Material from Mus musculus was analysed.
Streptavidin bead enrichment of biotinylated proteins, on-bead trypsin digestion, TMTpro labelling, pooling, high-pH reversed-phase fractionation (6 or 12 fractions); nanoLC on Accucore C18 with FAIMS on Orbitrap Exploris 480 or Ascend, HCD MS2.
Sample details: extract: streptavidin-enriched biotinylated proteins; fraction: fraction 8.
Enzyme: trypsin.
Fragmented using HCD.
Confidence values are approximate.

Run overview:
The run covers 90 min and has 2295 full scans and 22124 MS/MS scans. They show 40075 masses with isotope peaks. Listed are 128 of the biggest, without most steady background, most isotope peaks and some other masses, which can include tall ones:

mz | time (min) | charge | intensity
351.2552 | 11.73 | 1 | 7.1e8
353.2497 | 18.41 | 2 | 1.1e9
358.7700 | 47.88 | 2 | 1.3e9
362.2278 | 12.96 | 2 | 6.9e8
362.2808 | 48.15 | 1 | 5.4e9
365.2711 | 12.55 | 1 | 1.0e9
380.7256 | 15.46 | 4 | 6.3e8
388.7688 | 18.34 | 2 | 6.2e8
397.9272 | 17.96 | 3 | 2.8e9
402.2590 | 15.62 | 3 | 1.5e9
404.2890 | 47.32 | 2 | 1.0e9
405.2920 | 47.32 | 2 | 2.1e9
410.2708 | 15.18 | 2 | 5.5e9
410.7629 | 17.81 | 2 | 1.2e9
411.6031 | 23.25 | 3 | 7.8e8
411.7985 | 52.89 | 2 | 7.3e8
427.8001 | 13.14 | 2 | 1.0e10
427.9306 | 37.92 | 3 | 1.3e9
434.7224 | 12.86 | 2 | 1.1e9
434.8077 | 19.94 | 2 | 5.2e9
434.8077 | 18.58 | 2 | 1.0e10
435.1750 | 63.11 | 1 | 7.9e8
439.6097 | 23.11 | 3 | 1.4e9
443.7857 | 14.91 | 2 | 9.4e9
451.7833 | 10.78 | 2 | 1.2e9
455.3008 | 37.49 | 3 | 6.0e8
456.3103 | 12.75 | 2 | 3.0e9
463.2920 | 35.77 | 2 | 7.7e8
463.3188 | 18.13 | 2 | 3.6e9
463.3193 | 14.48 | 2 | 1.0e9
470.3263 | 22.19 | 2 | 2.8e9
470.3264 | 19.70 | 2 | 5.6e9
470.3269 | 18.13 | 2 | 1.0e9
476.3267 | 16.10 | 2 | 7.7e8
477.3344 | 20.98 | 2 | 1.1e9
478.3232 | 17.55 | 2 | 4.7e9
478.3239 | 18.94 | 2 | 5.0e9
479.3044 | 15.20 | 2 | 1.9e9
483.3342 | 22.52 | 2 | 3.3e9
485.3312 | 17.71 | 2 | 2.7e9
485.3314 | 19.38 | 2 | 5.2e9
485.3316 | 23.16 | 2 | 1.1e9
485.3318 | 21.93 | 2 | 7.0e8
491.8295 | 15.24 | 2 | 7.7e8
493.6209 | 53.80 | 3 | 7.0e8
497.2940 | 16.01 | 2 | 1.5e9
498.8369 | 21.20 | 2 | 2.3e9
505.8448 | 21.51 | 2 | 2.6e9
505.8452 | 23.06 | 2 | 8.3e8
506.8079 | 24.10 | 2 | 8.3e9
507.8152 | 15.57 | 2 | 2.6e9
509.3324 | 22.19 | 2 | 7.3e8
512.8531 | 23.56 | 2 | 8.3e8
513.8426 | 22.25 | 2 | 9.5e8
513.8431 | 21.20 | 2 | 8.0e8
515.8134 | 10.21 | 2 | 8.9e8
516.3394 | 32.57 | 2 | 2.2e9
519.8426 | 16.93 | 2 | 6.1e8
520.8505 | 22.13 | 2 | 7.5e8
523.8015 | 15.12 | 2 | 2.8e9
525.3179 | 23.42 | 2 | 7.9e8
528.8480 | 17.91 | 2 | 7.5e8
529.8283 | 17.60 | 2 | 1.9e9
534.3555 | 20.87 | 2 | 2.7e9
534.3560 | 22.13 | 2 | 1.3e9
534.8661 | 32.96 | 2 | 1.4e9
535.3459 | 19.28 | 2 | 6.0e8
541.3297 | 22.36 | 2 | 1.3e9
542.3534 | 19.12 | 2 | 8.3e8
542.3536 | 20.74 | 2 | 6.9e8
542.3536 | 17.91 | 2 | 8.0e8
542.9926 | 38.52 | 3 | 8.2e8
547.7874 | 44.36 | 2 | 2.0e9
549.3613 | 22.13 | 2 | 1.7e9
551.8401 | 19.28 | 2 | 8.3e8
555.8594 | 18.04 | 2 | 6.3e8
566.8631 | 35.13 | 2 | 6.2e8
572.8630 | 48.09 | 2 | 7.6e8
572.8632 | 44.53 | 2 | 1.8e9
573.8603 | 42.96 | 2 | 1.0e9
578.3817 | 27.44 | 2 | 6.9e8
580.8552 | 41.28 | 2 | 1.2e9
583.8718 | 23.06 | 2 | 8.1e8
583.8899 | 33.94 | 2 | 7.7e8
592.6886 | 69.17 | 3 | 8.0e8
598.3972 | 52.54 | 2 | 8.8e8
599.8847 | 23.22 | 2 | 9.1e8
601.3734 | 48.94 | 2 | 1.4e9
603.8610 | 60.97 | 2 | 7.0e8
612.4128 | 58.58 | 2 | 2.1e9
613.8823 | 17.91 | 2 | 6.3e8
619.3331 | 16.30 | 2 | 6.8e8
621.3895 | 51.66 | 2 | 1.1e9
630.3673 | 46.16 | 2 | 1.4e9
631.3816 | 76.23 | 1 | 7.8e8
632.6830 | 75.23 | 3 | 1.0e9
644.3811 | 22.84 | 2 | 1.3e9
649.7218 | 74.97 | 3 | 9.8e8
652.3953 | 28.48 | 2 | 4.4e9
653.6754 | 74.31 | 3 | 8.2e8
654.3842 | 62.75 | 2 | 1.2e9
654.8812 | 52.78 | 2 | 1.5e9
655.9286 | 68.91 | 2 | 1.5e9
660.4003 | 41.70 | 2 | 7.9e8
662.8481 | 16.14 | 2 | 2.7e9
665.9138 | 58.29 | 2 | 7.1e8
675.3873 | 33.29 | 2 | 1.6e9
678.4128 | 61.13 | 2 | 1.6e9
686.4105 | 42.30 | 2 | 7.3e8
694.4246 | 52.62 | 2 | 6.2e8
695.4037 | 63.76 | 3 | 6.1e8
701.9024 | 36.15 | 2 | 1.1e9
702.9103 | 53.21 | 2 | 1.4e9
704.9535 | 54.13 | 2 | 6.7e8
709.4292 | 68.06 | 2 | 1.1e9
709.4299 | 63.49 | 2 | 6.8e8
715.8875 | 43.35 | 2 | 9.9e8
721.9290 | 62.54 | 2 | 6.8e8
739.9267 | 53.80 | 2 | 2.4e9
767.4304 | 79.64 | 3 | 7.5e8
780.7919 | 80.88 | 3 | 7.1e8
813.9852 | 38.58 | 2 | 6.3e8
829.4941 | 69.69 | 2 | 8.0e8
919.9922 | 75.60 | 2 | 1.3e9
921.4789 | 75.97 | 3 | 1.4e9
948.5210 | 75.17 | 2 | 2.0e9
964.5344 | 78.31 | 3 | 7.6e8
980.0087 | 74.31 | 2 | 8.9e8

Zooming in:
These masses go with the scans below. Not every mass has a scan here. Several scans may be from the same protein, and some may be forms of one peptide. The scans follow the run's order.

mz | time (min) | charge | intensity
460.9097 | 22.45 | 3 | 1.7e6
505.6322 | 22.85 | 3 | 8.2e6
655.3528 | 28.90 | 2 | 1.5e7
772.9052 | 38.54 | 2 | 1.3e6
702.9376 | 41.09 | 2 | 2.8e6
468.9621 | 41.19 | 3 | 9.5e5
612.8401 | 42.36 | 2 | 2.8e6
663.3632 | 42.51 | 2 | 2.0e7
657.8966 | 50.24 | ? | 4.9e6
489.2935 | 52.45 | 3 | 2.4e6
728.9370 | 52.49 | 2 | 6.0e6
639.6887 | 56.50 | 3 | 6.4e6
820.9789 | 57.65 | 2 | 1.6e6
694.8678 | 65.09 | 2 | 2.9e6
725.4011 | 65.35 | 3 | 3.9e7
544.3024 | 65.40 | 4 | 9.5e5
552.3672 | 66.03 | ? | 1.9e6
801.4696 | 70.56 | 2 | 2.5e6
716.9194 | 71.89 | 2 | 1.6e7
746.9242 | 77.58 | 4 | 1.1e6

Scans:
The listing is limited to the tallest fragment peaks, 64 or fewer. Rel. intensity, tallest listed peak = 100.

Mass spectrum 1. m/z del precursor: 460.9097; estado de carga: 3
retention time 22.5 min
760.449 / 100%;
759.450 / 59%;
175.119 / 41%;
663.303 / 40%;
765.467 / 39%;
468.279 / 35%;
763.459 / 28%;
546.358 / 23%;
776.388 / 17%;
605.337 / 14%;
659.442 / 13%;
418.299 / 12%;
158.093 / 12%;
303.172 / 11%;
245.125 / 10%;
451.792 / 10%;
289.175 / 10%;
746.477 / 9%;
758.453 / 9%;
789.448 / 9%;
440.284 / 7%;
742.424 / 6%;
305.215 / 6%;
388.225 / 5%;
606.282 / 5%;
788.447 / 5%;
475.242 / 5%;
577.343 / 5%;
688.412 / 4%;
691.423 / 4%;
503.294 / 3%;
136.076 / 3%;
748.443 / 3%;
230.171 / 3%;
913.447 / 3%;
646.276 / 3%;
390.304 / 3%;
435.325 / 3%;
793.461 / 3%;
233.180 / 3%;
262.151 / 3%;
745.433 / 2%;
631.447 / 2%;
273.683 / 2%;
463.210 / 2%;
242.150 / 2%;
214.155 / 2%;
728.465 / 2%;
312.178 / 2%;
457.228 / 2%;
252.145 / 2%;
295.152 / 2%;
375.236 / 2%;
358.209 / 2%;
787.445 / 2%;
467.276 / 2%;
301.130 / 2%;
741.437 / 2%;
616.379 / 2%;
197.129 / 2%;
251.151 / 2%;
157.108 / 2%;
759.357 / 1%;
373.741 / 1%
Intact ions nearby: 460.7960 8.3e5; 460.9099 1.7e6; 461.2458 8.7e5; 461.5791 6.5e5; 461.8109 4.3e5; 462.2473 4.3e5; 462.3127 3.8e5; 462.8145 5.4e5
Matched peaks: {"175.119": "y1", "663.303": "y5", "468.279": "b1", "776.388": "y6", "605.337": "b2", "158.093": "y1-NH3", "303.172": "b2++", "440.284": "a1", "305.215": "intact tag", "388.225": "b4++", "606.282": "y4", "475.242": "y3", "577.343": "a2", "136.076": "imm(Y)", "913.447": "y7", "646.276": "y5-NH3", "312.178": "y2", "457.228": "y7++", "295.152": "y2-NH3", "157.108": "y1-H2O", "759.357": "y6-NH3"}
Ranked matches:
  (tmtpro)-YHLGMYHR, 99%

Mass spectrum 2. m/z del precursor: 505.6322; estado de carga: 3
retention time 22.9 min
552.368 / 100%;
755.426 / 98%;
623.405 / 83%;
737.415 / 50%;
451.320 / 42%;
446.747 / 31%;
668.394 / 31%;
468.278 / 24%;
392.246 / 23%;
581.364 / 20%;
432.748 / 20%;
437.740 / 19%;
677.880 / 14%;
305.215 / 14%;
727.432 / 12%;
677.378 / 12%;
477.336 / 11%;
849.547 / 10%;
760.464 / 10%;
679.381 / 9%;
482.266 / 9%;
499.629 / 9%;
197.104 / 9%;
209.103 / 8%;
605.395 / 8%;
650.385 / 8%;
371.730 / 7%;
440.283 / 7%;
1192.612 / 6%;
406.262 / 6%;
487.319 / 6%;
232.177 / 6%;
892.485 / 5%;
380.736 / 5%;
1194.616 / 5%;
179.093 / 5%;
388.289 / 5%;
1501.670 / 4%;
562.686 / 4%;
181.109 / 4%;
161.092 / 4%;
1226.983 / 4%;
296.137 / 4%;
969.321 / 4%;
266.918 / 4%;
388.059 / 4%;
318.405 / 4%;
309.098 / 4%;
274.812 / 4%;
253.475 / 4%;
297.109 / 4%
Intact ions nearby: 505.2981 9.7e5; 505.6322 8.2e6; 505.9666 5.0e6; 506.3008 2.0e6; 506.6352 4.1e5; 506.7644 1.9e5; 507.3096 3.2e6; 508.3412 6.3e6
Matched peaks: {"552.368": "y2", "755.426": "b4", "623.405": "y3", "737.415": "b4-H2O", "451.320": "y1", "446.747": "b5++", "668.394": "b3", "468.278": "b1", "581.364": "b2", "437.740": "b5-H2O++", "305.215": "intact tag", "727.432": "a4", "760.464": "y4", "482.266": "b6++", "499.629": "prec-H2O+++", "209.103": "internal HA", "605.395": "y3-H2O", "650.385": "b3-H2O", "371.730": "y4-H2O++", "440.283": "a1", "892.485": "b5", "380.736": "y4++", "181.109": "internal HA-CO", "296.137": "internal SHA"}
Ranked matches:
  (tmtpro)-YLSSHATK(tmtpro), 99%

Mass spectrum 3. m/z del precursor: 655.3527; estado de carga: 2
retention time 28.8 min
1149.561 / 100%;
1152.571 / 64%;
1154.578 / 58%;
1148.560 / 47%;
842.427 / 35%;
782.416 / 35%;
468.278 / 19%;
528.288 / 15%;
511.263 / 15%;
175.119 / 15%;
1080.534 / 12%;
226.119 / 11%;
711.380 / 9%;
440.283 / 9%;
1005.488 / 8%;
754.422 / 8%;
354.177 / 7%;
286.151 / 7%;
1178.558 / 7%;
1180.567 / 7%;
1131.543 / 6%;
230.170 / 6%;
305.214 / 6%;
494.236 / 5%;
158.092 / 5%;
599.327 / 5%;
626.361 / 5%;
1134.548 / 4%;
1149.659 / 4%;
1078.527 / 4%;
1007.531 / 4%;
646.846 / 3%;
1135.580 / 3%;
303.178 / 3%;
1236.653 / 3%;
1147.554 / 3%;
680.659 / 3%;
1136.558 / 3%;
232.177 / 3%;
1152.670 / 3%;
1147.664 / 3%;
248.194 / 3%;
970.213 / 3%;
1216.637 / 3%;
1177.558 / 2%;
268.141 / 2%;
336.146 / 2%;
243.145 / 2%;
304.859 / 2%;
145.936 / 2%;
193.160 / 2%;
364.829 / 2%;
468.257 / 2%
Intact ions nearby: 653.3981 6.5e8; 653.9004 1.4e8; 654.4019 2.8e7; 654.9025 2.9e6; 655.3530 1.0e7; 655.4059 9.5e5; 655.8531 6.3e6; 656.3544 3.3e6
Matched peaks: {"842.427": "y7", "782.416": "b4", "468.278": "b1", "528.288": "y4", "511.263": "y4-NH3", "175.119": "y1", "226.119": "internal GAP", "711.380": "b3", "440.283": "a1", "754.422": "a4", "354.177": "internal PQQ", "286.151": "y2-NH3", "305.214": "intact tag", "158.092": "y1-NH3", "599.327": "y5", "626.361": "a2", "1007.531": "b6", "646.846": "prec-NH3++", "1135.580": "b7", "303.178": "y2"}
Ranked matches:
  (tmtpro)-YWGAPQQR, 95%

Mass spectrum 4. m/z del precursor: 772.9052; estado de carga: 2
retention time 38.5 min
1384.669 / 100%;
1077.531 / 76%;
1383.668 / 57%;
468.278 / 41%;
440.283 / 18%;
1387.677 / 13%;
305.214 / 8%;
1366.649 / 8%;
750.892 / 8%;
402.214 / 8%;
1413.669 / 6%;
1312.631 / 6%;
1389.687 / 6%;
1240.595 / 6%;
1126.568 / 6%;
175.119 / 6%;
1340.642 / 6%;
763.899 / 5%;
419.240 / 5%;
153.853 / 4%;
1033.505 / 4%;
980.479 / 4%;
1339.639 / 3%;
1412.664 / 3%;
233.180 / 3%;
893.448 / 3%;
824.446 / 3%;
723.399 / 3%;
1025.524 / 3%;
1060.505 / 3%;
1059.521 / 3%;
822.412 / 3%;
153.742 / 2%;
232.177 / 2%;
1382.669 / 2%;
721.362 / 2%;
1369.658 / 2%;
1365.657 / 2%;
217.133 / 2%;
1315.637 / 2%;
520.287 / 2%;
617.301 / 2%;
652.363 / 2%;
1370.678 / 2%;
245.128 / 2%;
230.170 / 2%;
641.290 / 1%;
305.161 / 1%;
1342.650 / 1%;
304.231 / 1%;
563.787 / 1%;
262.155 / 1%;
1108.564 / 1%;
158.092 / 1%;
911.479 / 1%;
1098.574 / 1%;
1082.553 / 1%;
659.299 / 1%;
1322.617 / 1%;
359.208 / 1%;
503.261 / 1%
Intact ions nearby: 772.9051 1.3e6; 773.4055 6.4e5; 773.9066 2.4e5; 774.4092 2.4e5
Matched peaks: {"1077.531": "y10", "468.278": "b1", "440.283": "a1", "305.214": "intact tag", "402.214": "y3-NH3", "1126.568": "b8", "175.119": "y1", "763.899": "prec-H2O++", "419.240": "y3", "980.479": "y9", "893.448": "y8", "824.446": "b5", "723.399": "b4", "1025.524": "b7", "1060.505": "y10-NH3", "1059.521": "y10-H2O", "822.412": "y7", "721.362": "y6", "217.133": "internal PF-CO", "520.287": "y4", "617.301": "y5-NH3", "652.363": "b3", "245.128": "internal PF", "305.161": "y2-NH3", "1108.564": "b8-H2O", "158.092": "y1-NH3", "911.479": "b6", "1098.574": "a8", "503.261": "y4-NH3"}
Ranked matches:
  (tmtpro)-YPSATSNTPFR, 99%

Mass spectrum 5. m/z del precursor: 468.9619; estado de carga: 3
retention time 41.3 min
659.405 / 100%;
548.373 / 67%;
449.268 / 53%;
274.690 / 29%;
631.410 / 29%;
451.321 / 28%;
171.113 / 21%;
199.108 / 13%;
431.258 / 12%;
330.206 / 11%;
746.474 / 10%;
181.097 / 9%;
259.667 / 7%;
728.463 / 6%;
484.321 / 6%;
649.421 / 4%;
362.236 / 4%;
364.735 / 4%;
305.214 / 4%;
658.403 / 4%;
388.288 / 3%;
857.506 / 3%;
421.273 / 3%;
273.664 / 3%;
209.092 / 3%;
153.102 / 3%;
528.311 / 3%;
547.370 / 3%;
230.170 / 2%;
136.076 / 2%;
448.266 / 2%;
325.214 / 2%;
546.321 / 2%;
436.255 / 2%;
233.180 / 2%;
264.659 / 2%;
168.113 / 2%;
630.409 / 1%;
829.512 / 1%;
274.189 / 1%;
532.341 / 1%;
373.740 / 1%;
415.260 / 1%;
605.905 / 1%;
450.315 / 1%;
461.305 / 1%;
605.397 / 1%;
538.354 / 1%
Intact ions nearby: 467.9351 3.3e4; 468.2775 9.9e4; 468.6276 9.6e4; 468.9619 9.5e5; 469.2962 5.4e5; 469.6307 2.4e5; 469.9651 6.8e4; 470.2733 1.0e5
Matched peaks: {"659.405": "b4", "548.373": "y2", "449.268": "b2", "274.690": "y2++", "631.410": "y3-H2O", "451.321": "y1", "171.113": "internal PT-CO", "199.108": "internal PT", "431.258": "b2-H2O", "746.474": "y4", "181.097": "internal PT-H2O", "728.463": "y4-H2O", "649.421": "y3", "362.236": "b1", "364.735": "y4-H2O++", "305.214": "intact tag", "857.506": "b6", "421.273": "a2", "528.311": "b3-H2O", "325.214": "y3++", "546.321": "b3", "829.512": "a6", "373.740": "y4++"}
Ranked matches:
  (tmtpro)-GSPLPTPK(tmtpro), 99%

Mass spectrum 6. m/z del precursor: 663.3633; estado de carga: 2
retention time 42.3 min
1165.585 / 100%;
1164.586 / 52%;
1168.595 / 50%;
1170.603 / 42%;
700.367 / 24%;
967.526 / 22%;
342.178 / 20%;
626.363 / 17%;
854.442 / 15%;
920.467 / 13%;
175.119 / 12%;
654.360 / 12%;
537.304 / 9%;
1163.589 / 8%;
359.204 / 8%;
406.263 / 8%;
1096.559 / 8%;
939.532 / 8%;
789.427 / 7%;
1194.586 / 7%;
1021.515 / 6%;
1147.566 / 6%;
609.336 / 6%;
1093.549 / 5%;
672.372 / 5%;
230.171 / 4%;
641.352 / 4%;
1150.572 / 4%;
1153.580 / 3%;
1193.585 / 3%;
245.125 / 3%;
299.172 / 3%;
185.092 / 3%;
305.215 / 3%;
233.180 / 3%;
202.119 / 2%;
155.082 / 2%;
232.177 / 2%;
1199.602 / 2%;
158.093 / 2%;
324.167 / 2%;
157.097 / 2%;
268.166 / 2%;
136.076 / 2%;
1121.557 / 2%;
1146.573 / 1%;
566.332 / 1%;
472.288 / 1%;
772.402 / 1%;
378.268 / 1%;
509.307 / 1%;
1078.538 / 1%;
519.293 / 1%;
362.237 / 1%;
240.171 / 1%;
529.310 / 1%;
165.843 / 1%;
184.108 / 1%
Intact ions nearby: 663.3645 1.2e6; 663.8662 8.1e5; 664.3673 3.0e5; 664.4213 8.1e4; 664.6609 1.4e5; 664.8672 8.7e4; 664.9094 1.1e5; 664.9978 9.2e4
Matched peaks: {"700.367": "b3", "967.526": "b6", "342.178": "y3-NH3", "626.363": "y6", "854.442": "b5", "920.467": "y8", "175.119": "y1", "654.360": "prec-H2O++", "537.304": "b2", "359.204": "y3", "406.263": "b1", "939.532": "a6", "789.427": "y7", "609.336": "y6-NH3", "672.372": "a3", "245.125": "y2-NH3", "305.215": "intact tag", "158.093": "y1-NH3", "268.166": "internal PGL", "136.076": "imm(Y)", "472.288": "y4", "772.402": "y7-NH3", "378.268": "a1", "509.307": "a2", "519.293": "b2-H2O", "529.310": "y5"}
Ranked matches:
  (tmtpro)-TMYPGLPSR, 99%

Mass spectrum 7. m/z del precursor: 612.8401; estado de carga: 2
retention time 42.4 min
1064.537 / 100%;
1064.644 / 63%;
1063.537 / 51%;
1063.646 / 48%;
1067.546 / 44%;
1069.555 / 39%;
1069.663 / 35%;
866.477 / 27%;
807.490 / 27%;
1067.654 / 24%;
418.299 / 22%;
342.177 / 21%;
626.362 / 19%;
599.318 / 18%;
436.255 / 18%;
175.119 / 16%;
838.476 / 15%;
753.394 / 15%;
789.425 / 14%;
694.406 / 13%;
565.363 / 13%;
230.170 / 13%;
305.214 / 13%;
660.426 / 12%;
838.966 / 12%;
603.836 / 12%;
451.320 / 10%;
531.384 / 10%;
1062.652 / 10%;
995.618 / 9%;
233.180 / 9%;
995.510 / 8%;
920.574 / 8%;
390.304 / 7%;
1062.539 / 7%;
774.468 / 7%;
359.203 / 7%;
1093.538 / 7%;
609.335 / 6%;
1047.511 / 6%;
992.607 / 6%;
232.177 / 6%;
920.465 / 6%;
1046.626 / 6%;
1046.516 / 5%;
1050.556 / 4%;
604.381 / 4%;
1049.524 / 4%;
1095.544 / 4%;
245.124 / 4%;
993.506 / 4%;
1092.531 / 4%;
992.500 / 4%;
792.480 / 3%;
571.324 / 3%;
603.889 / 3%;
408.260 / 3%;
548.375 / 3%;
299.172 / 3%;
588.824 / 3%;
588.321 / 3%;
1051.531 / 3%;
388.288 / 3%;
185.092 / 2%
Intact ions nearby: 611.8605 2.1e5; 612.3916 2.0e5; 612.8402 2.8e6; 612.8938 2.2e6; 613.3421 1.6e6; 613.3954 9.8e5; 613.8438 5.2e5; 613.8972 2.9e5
Against scan 6, this peptide measures about 101.05 Da lighter. Recurring here: scan 6's y1, y3, y6 and y7. Moved by the same mass: that scan's b2 to 436.255 (b1 here), b3 to 599.318 (b2 here), b5 to 753.394 (b4 here), b6 to 866.477 (b5 here).
Matched peaks: {"866.477": "b5", "342.177": "y3-NH3", "626.362": "y6", "599.318": "b2", "436.255": "b1", "175.119": "y1", "753.394": "b4", "789.425": "y7", "305.214": "intact tag", "603.836": "prec-H2O++", "359.203": "y3", "609.335": "y6-NH3", "1050.556": "b7", "245.124": "y2-NH3", "571.324": "a2", "408.260": "a1"}
Ranked matches:
  (tmtpro)-MYPGLPSR, 95%

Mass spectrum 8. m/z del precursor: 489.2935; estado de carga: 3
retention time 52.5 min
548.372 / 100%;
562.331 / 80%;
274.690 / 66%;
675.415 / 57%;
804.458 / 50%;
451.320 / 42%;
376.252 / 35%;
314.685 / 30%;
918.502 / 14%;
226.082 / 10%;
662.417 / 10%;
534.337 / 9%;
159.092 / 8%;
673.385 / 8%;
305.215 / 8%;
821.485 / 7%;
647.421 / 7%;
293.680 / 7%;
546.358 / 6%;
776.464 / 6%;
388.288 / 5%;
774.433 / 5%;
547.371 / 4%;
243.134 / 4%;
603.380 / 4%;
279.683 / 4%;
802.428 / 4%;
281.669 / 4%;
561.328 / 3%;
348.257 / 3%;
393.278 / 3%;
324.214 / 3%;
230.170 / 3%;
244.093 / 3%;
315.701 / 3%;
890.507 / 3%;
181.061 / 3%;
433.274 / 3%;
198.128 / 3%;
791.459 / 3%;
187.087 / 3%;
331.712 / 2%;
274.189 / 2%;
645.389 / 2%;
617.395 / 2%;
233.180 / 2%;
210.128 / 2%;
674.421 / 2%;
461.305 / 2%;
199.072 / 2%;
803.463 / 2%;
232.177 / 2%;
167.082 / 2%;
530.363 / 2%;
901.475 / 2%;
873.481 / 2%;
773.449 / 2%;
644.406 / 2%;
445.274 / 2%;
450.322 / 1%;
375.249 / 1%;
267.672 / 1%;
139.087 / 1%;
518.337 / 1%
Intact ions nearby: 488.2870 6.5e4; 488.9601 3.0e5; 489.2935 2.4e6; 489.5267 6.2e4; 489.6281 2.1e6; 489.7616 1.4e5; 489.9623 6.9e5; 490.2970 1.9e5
Matched peaks: {"548.372": "y2", "562.331": "b2", "274.690": "y2++", "675.415": "b3", "804.458": "b4", "451.320": "y1", "376.252": "b1", "918.502": "b5", "226.082": "internal EN-H2O", "662.417": "y3", "534.337": "a2", "159.092": "imm(W)", "305.215": "intact tag", "647.421": "a3", "776.464": "a4", "774.433": "y4-NH3", "243.134": "internal LE", "348.257": "a1", "244.093": "internal EN", "890.507": "a5", "791.459": "y4", "331.712": "y3++", "645.389": "y3-NH3", "530.363": "y2-H2O", "901.475": "b5-NH3", "773.449": "y4-H2O", "644.406": "y3-H2O"}
Ranked matches:
  (tmtpro)-AWLENPK(tmtpro), 99%

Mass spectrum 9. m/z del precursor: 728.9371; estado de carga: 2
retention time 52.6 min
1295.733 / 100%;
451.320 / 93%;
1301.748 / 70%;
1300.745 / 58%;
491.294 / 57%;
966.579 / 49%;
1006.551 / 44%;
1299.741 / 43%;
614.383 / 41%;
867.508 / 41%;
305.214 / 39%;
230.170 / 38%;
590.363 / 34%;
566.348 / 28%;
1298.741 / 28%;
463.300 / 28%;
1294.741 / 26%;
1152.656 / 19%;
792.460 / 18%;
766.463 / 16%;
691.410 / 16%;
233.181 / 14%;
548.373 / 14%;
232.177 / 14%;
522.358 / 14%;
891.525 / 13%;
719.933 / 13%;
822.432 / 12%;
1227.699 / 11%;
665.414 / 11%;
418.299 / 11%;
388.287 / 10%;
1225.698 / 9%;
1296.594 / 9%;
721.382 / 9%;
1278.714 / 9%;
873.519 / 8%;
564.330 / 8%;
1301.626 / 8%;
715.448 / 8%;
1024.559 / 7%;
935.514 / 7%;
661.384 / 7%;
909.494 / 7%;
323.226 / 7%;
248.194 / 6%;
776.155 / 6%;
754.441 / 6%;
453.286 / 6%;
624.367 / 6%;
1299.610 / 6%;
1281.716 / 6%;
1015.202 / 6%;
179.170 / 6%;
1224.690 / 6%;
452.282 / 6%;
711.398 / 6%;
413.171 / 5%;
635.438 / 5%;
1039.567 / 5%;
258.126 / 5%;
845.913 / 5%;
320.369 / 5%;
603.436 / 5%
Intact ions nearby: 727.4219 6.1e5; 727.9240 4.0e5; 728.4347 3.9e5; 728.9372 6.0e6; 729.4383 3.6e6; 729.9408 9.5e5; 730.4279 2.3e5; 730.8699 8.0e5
Matched peaks: {"451.320": "y1", "491.294": "b1", "966.579": "y6", "1006.551": "b6", "867.508": "y5", "305.214": "intact tag", "590.363": "b2", "566.348": "y2", "463.300": "a1", "792.460": "b4", "766.463": "y4", "691.410": "b3", "891.525": "b5", "719.933": "prec-H2O++", "665.414": "y3", "873.519": "b5-H2O"}
Ranked matches:
  (tmtpro)-WVTTVDK(tmtpro), 99%

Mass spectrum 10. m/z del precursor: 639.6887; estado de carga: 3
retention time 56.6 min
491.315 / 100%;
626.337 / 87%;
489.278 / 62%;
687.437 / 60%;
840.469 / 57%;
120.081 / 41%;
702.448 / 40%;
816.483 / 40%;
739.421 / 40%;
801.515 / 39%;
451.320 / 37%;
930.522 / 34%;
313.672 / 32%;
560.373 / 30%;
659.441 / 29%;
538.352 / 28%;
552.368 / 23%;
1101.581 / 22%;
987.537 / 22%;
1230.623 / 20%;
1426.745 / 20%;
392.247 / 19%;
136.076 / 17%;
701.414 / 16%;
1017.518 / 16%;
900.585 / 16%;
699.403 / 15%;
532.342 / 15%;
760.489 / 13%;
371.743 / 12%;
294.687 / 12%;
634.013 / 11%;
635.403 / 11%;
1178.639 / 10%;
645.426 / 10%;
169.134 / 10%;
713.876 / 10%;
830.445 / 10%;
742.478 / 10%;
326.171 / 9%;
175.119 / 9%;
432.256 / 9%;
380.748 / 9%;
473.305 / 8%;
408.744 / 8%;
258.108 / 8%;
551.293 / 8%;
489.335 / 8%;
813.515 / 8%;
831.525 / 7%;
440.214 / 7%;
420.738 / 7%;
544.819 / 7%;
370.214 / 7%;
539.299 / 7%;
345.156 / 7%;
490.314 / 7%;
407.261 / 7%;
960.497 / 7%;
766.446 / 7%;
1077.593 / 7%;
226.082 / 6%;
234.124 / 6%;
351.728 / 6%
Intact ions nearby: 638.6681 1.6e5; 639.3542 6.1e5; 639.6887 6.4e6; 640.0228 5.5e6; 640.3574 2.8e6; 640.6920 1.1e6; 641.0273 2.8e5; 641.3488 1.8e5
Matched peaks: {"491.315": "b2", "626.337": "y6", "489.278": "y5", "687.437": "b4", "840.469": "y8", "120.081": "imm(F)", "816.483": "b5", "739.421": "y7", "930.522": "b6", "313.672": "y6++", "560.373": "a3", "659.441": "a4", "1101.581": "y10", "987.537": "y9", "1230.623": "y11", "1426.745": "y13", "392.247": "b1", "634.013": "prec-NH3+++", "1178.639": "b8", "713.876": "y13++", "326.171": "internal PVE", "175.119": "y1", "432.256": "y4", "473.305": "b2-H2O", "551.293": "y10++", "440.214": "internal PVEN", "420.738": "y8++", "370.214": "y7++", "1077.593": "b7"}
Ranked matches:
  (tmtpro)-SVPVENFTIHGGLSR, 99%

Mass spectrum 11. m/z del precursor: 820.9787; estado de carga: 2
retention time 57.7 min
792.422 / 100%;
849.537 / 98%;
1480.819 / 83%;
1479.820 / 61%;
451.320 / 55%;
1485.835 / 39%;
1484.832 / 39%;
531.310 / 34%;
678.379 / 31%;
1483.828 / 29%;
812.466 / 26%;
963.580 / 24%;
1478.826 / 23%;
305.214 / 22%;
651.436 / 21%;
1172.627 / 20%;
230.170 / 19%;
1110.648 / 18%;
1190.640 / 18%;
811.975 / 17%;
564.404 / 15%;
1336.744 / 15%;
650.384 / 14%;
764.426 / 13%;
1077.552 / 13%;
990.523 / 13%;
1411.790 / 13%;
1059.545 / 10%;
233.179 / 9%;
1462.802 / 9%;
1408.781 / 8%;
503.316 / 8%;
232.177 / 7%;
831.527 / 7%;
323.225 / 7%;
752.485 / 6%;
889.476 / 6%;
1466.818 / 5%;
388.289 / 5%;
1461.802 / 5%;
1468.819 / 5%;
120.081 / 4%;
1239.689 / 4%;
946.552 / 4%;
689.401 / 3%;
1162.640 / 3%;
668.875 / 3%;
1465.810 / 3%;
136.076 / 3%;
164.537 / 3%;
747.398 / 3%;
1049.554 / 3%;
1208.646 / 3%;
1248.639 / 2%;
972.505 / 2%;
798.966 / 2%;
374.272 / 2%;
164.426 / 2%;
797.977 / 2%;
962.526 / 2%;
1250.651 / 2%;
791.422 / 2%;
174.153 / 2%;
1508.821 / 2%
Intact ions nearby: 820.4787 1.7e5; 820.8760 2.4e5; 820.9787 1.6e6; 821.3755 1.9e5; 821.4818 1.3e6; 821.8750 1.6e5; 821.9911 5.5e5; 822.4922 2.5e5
Matched peaks: {"792.422": "b4", "849.537": "y5", "451.320": "y1", "531.310": "b2", "678.379": "b3", "812.466": "prec-NH3++", "963.580": "y6", "305.214": "intact tag", "651.436": "y3", "1172.627": "b8-H2O", "1110.648": "y7", "1190.640": "b8", "811.975": "prec-H2O++", "564.404": "y2", "650.384": "a3", "764.426": "a4", "1077.552": "b7", "990.523": "b6", "1059.545": "b7-H2O", "503.316": "a2", "831.527": "y5-H2O", "752.485": "y4", "889.476": "b5", "120.081": "imm(F)", "1239.689": "y8", "946.552": "y6-NH3", "1162.640": "a8", "1049.554": "a7", "972.505": "b6-H2O", "374.272": "a1", "962.526": "a6"}
Ranked matches:
  (tmtpro)-PEFNPTSIK(tmtpro), 99%

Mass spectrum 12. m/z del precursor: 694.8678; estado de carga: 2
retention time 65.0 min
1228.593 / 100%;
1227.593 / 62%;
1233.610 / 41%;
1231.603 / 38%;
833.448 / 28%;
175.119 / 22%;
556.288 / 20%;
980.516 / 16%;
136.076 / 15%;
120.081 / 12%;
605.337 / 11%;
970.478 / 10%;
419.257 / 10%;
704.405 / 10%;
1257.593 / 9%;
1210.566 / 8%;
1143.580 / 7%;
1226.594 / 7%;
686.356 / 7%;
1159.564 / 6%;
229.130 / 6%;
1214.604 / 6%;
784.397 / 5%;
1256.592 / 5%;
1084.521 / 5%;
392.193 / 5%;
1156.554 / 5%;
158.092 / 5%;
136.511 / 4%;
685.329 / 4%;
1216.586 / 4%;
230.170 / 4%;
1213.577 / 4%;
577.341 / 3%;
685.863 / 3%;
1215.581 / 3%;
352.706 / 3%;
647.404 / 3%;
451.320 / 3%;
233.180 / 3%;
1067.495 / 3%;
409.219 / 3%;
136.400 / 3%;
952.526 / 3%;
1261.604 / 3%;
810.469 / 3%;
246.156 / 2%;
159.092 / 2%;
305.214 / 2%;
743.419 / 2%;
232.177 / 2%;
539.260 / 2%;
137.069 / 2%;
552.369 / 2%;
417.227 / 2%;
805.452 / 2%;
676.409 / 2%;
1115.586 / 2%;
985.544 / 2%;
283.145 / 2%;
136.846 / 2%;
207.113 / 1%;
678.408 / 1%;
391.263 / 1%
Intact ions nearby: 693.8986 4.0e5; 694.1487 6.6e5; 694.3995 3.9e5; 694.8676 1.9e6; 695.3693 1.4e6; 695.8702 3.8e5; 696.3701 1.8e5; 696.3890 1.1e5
Matched peaks: {"833.448": "b4", "175.119": "y1", "556.288": "y4", "980.516": "b5", "136.076": "imm(Y)", "120.081": "imm(F)", "605.337": "b2", "970.478": "y7", "419.257": "b1", "704.405": "b3", "1143.580": "b6", "686.356": "prec-NH3++", "229.130": "y2-NH3", "784.397": "y6", "392.193": "y3-NH3", "158.092": "y1-NH3", "685.329": "y5", "577.341": "a2", "685.863": "prec-H2O++", "409.219": "y3", "952.526": "a5", "246.156": "y2", "159.092": "imm(W)", "305.214": "intact tag", "539.260": "y4-NH3", "805.452": "a4", "676.409": "a3", "1115.586": "a6", "391.263": "a1"}
Ranked matches:
  (tmtpro)-NWVEFYAR, 99%

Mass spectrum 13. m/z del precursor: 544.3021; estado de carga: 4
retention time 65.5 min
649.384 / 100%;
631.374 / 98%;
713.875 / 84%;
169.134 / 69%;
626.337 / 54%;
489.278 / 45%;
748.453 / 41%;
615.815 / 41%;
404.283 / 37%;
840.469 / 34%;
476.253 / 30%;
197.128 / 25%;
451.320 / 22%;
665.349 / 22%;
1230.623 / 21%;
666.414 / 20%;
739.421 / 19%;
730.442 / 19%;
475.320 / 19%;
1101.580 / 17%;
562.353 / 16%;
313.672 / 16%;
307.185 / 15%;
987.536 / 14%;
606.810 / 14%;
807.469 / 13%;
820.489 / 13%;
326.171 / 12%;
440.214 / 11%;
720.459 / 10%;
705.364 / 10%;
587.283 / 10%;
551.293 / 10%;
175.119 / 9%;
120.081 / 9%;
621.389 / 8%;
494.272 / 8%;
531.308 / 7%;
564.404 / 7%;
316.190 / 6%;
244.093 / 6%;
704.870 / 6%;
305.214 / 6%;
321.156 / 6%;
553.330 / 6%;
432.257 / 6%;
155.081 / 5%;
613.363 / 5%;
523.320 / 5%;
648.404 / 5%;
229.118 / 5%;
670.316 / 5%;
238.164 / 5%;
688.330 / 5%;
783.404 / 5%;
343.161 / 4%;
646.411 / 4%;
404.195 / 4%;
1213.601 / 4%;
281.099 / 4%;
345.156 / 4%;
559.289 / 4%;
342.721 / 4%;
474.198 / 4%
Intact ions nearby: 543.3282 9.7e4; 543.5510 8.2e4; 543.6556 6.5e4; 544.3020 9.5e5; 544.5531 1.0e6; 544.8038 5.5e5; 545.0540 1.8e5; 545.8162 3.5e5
Relative to scan 10, the neutral mass is about 257.14 Da heavier. Shared peaks include scan 10's y6++, y7, y8, y9, y10, y10++, y11 and y13++. Moved by the same mass: that scan's b1 to 649.384 (b4 here), b2 to 748.453 (b5 here).
Matched peaks: {"649.384": "b4", "631.374": "b4-H2O", "713.875": "y13++", "169.134": "internal VP-CO", "626.337": "y6", "489.278": "y5", "748.453": "b5", "615.815": "y11++", "404.283": "b1", "840.469": "y8", "476.253": "y13+++", "197.128": "internal VP", "665.349": "y12++", "1230.623": "y11", "739.421": "y7", "730.442": "b5-H2O", "475.320": "b2", "1101.580": "y10", "562.353": "b3", "313.672": "y6++", "987.536": "y9", "606.810": "y11-H2O++", "326.171": "internal PVE", "440.214": "internal PVEN", "720.459": "a5", "705.364": "y13-NH3++", "587.283": "internal PVENF", "551.293": "y10++", "175.119": "y1", "120.081": "imm(F)", "621.389": "a4", "494.272": "y9++", "244.093": "internal EN", "704.870": "y13-H2O++", "305.214": "intact tag", "432.257": "y4", "229.118": "internal VE", "688.330": "internal PVENFT", "343.161": "internal VEN", "1213.601": "y11-NH3"}
Ranked matches:
  (tmtpro)-VASSVPVENFTIHGGLSR, 99%

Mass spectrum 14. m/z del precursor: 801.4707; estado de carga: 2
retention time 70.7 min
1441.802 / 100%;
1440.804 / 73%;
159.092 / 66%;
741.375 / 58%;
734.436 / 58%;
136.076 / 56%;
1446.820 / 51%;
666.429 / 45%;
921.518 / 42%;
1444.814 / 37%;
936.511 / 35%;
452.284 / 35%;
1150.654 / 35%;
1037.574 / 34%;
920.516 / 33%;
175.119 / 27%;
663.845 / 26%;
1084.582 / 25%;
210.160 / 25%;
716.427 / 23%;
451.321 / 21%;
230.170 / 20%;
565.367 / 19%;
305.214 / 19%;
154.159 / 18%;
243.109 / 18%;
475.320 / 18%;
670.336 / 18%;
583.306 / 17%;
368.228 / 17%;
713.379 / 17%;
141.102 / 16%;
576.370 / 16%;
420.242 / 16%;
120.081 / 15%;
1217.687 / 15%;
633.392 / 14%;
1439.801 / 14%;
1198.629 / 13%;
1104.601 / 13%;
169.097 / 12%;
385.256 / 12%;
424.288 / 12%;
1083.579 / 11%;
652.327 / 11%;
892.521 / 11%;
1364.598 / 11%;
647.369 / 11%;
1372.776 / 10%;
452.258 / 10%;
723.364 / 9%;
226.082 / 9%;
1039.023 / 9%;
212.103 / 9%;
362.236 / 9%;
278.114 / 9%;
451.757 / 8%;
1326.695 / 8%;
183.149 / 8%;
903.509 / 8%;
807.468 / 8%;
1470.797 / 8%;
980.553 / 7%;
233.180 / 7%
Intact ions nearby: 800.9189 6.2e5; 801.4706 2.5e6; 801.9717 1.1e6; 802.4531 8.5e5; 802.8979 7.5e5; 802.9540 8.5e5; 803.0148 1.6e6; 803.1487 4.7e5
Matched peaks: {"666.429": "y6", "936.511": "b6", "452.284": "b1", "1150.654": "y11", "1037.574": "y10", "175.119": "y1", "565.367": "b2", "305.214": "intact tag", "243.109": "internal GGQ", "368.228": "y3-NH3", "120.081": "imm(F)", "1217.687": "b9", "1104.601": "b8", "385.256": "y3", "424.288": "a1", "807.468": "b5", "980.553": "y9"}
Ranked matches:
  (tmtpro)-FIGGQEPALPLR, 99%

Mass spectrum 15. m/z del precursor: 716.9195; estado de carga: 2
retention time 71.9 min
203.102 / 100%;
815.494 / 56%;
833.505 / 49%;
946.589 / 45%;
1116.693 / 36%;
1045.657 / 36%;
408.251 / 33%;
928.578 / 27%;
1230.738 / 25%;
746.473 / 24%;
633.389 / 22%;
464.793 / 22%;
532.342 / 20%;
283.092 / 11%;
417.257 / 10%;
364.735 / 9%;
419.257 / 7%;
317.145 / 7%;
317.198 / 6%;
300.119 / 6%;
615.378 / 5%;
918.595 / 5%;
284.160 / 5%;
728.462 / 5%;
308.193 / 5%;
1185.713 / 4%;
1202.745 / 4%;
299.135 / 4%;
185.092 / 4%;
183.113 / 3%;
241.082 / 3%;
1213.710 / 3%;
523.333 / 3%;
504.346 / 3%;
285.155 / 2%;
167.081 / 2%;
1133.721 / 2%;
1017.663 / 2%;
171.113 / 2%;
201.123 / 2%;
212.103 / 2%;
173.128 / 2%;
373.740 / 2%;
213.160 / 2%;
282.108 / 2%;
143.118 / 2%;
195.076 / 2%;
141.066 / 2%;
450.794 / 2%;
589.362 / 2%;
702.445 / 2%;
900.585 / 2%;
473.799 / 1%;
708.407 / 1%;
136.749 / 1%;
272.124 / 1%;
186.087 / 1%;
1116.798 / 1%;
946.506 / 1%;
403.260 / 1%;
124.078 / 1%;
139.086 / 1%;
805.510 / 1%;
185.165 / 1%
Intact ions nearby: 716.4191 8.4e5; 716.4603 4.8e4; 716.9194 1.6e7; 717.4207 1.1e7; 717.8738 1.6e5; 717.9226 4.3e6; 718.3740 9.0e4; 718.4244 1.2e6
Matched peaks: {"203.102": "y2", "815.494": "b5-H2O", "833.505": "b5", "946.589": "b6", "1116.693": "b8", "1045.657": "b7", "928.578": "b6-H2O", "1230.738": "b9", "746.473": "b4", "633.389": "b3", "532.342": "b2", "419.257": "b1", "317.145": "y3", "300.119": "y3-NH3", "615.378": "b3-H2O", "918.595": "a6", "728.462": "b4-H2O", "1202.745": "a9", "299.135": "y3-H2O", "185.092": "y2-H2O", "183.113": "internal LS-H2O", "1213.710": "b9-NH3", "504.346": "a2", "285.155": "internal VAN", "1017.663": "a7", "171.113": "internal VA", "201.123": "internal LS", "212.103": "internal NP", "173.128": "internal LS-CO", "213.160": "internal LV", "143.118": "internal VA-CO", "708.407": "prec-NH3++", "186.087": "internal AN", "805.510": "a5", "185.165": "internal LV-CO"}
Ranked matches:
  (tmtpro)-NITLSLVANPS, 99%

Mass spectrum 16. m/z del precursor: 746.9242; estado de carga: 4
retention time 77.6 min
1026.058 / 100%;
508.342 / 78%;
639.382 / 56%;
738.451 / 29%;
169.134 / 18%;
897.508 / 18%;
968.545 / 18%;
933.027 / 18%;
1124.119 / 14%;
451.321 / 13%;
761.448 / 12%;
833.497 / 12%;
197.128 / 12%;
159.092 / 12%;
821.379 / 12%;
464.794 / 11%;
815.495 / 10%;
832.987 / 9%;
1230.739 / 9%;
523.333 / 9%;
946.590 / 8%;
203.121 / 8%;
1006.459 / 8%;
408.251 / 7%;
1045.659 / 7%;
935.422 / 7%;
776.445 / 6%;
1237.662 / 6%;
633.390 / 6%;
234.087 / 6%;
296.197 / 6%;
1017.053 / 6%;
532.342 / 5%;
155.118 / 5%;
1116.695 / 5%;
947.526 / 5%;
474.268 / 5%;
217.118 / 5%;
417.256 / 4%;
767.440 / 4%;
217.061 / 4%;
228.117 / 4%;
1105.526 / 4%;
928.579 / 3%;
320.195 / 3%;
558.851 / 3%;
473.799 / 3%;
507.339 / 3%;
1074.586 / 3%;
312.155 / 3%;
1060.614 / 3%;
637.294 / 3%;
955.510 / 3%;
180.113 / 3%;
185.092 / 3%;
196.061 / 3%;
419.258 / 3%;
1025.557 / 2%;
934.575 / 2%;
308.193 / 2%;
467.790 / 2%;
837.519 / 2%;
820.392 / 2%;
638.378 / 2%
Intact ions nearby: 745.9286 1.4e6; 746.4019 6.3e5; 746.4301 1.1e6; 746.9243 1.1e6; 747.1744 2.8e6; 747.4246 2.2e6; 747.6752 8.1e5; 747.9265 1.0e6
Compared with scan 15, this peptide measures about 1551.84 Da heavier. Shared peaks include scan 15's b1, b2, b3, b6, b7, b8 and b9.
Matched peaks: {"1026.058": "b17++", "508.342": "y2", "639.382": "y3", "738.451": "y4", "169.134": "internal PV-CO", "897.508": "b14++", "968.545": "b16++", "933.027": "b15++", "1124.119": "b19++", "451.321": "y1", "197.128": "internal PV", "815.495": "b5-H2O", "832.987": "b13++", "1230.739": "b9", "946.590": "b6", "1045.659": "b7", "776.445": "b12++", "633.390": "b3", "296.197": "internal PVV", "1017.053": "b17-H2O++", "532.342": "b2", "1116.695": "b8", "767.440": "b12-H2O++", "928.579": "b6-H2O", "320.195": "y3++", "1074.586": "b18++", "312.155": "internal DPV", "185.092": "internal PS", "419.258": "b1", "934.575": "y6", "467.790": "y6++", "837.519": "y5"}
Ranked matches:
  (tmtpro)-NITLSLVANPSHLEAADPVVMGK(tmtpro), 99%

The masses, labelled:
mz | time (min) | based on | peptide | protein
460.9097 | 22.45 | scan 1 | (tmtpro)-YHLGMYHR | Ogdh
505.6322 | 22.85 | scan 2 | (tmtpro)-YLSSHATK(tmtpro) | Fn3krp
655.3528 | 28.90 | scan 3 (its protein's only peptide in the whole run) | (tmtpro)-YWGAPQQR | Pex16 (rests on one peptide)
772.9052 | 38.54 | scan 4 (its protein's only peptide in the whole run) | (tmtpro)-YPSATSNTPFR | Gemin5 (rests on one peptide)
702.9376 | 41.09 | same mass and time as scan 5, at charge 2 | (tmtpro)-GSPLPTPK(tmtpro) | Brsk2
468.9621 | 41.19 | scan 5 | (tmtpro)-GSPLPTPK(tmtpro) | Brsk2
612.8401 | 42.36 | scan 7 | (tmtpro)-MYPGLPSR | Actr2
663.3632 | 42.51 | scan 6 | (tmtpro)-TMYPGLPSR | Actr2
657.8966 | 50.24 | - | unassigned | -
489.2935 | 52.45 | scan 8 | (tmtpro)-AWLENPK(tmtpro) | Ogdh
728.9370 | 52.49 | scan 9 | (tmtpro)-WVTTVDK(tmtpro) | Kalrn
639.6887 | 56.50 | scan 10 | (tmtpro)-SVPVENFTIHGGLSR | Ogdh
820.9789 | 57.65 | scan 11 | (tmtpro)-PEFNPTSIK(tmtpro) | Dctn4
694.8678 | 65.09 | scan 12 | (tmtpro)-NWVEFYAR | Fn3krp
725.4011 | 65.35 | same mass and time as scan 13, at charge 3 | (tmtpro)-VASSVPVENFTIHGGLSR | Ogdh
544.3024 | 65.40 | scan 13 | (tmtpro)-VASSVPVENFTIHGGLSR | Ogdh
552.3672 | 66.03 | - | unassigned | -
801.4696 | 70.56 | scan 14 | (tmtpro)-FIGGQEPALPLR | Ogdh
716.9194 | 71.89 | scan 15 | (tmtpro)-NITLSLVANPS | Ogdh
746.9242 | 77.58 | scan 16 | (tmtpro)-NITLSLVANPSHLEAADPVVMGK(tmtpro) | Ogdh

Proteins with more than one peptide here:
- Scans 1, 8, 10, 13, 14, 15 and 16: 7 peptides of 2-oxoglutarate dehydrogenase complex component E1 (Ogdh, Q60597). These scans cover residues 64-70, 193-204, 349-356, 365-387 and 620-637 of its 1023 residues.
- Scans 2 and 12: 2 peptides of Ketosamine-3-kinase (Fn3krp, Q8K274). These scans cover residues 95-102 and 163-170 of its 309 residues.
- Scans 6 and 7: 2 peptides of Actin-related protein 2 (Actr2, P61161). These scans cover residues 308-316 of its 394 residues.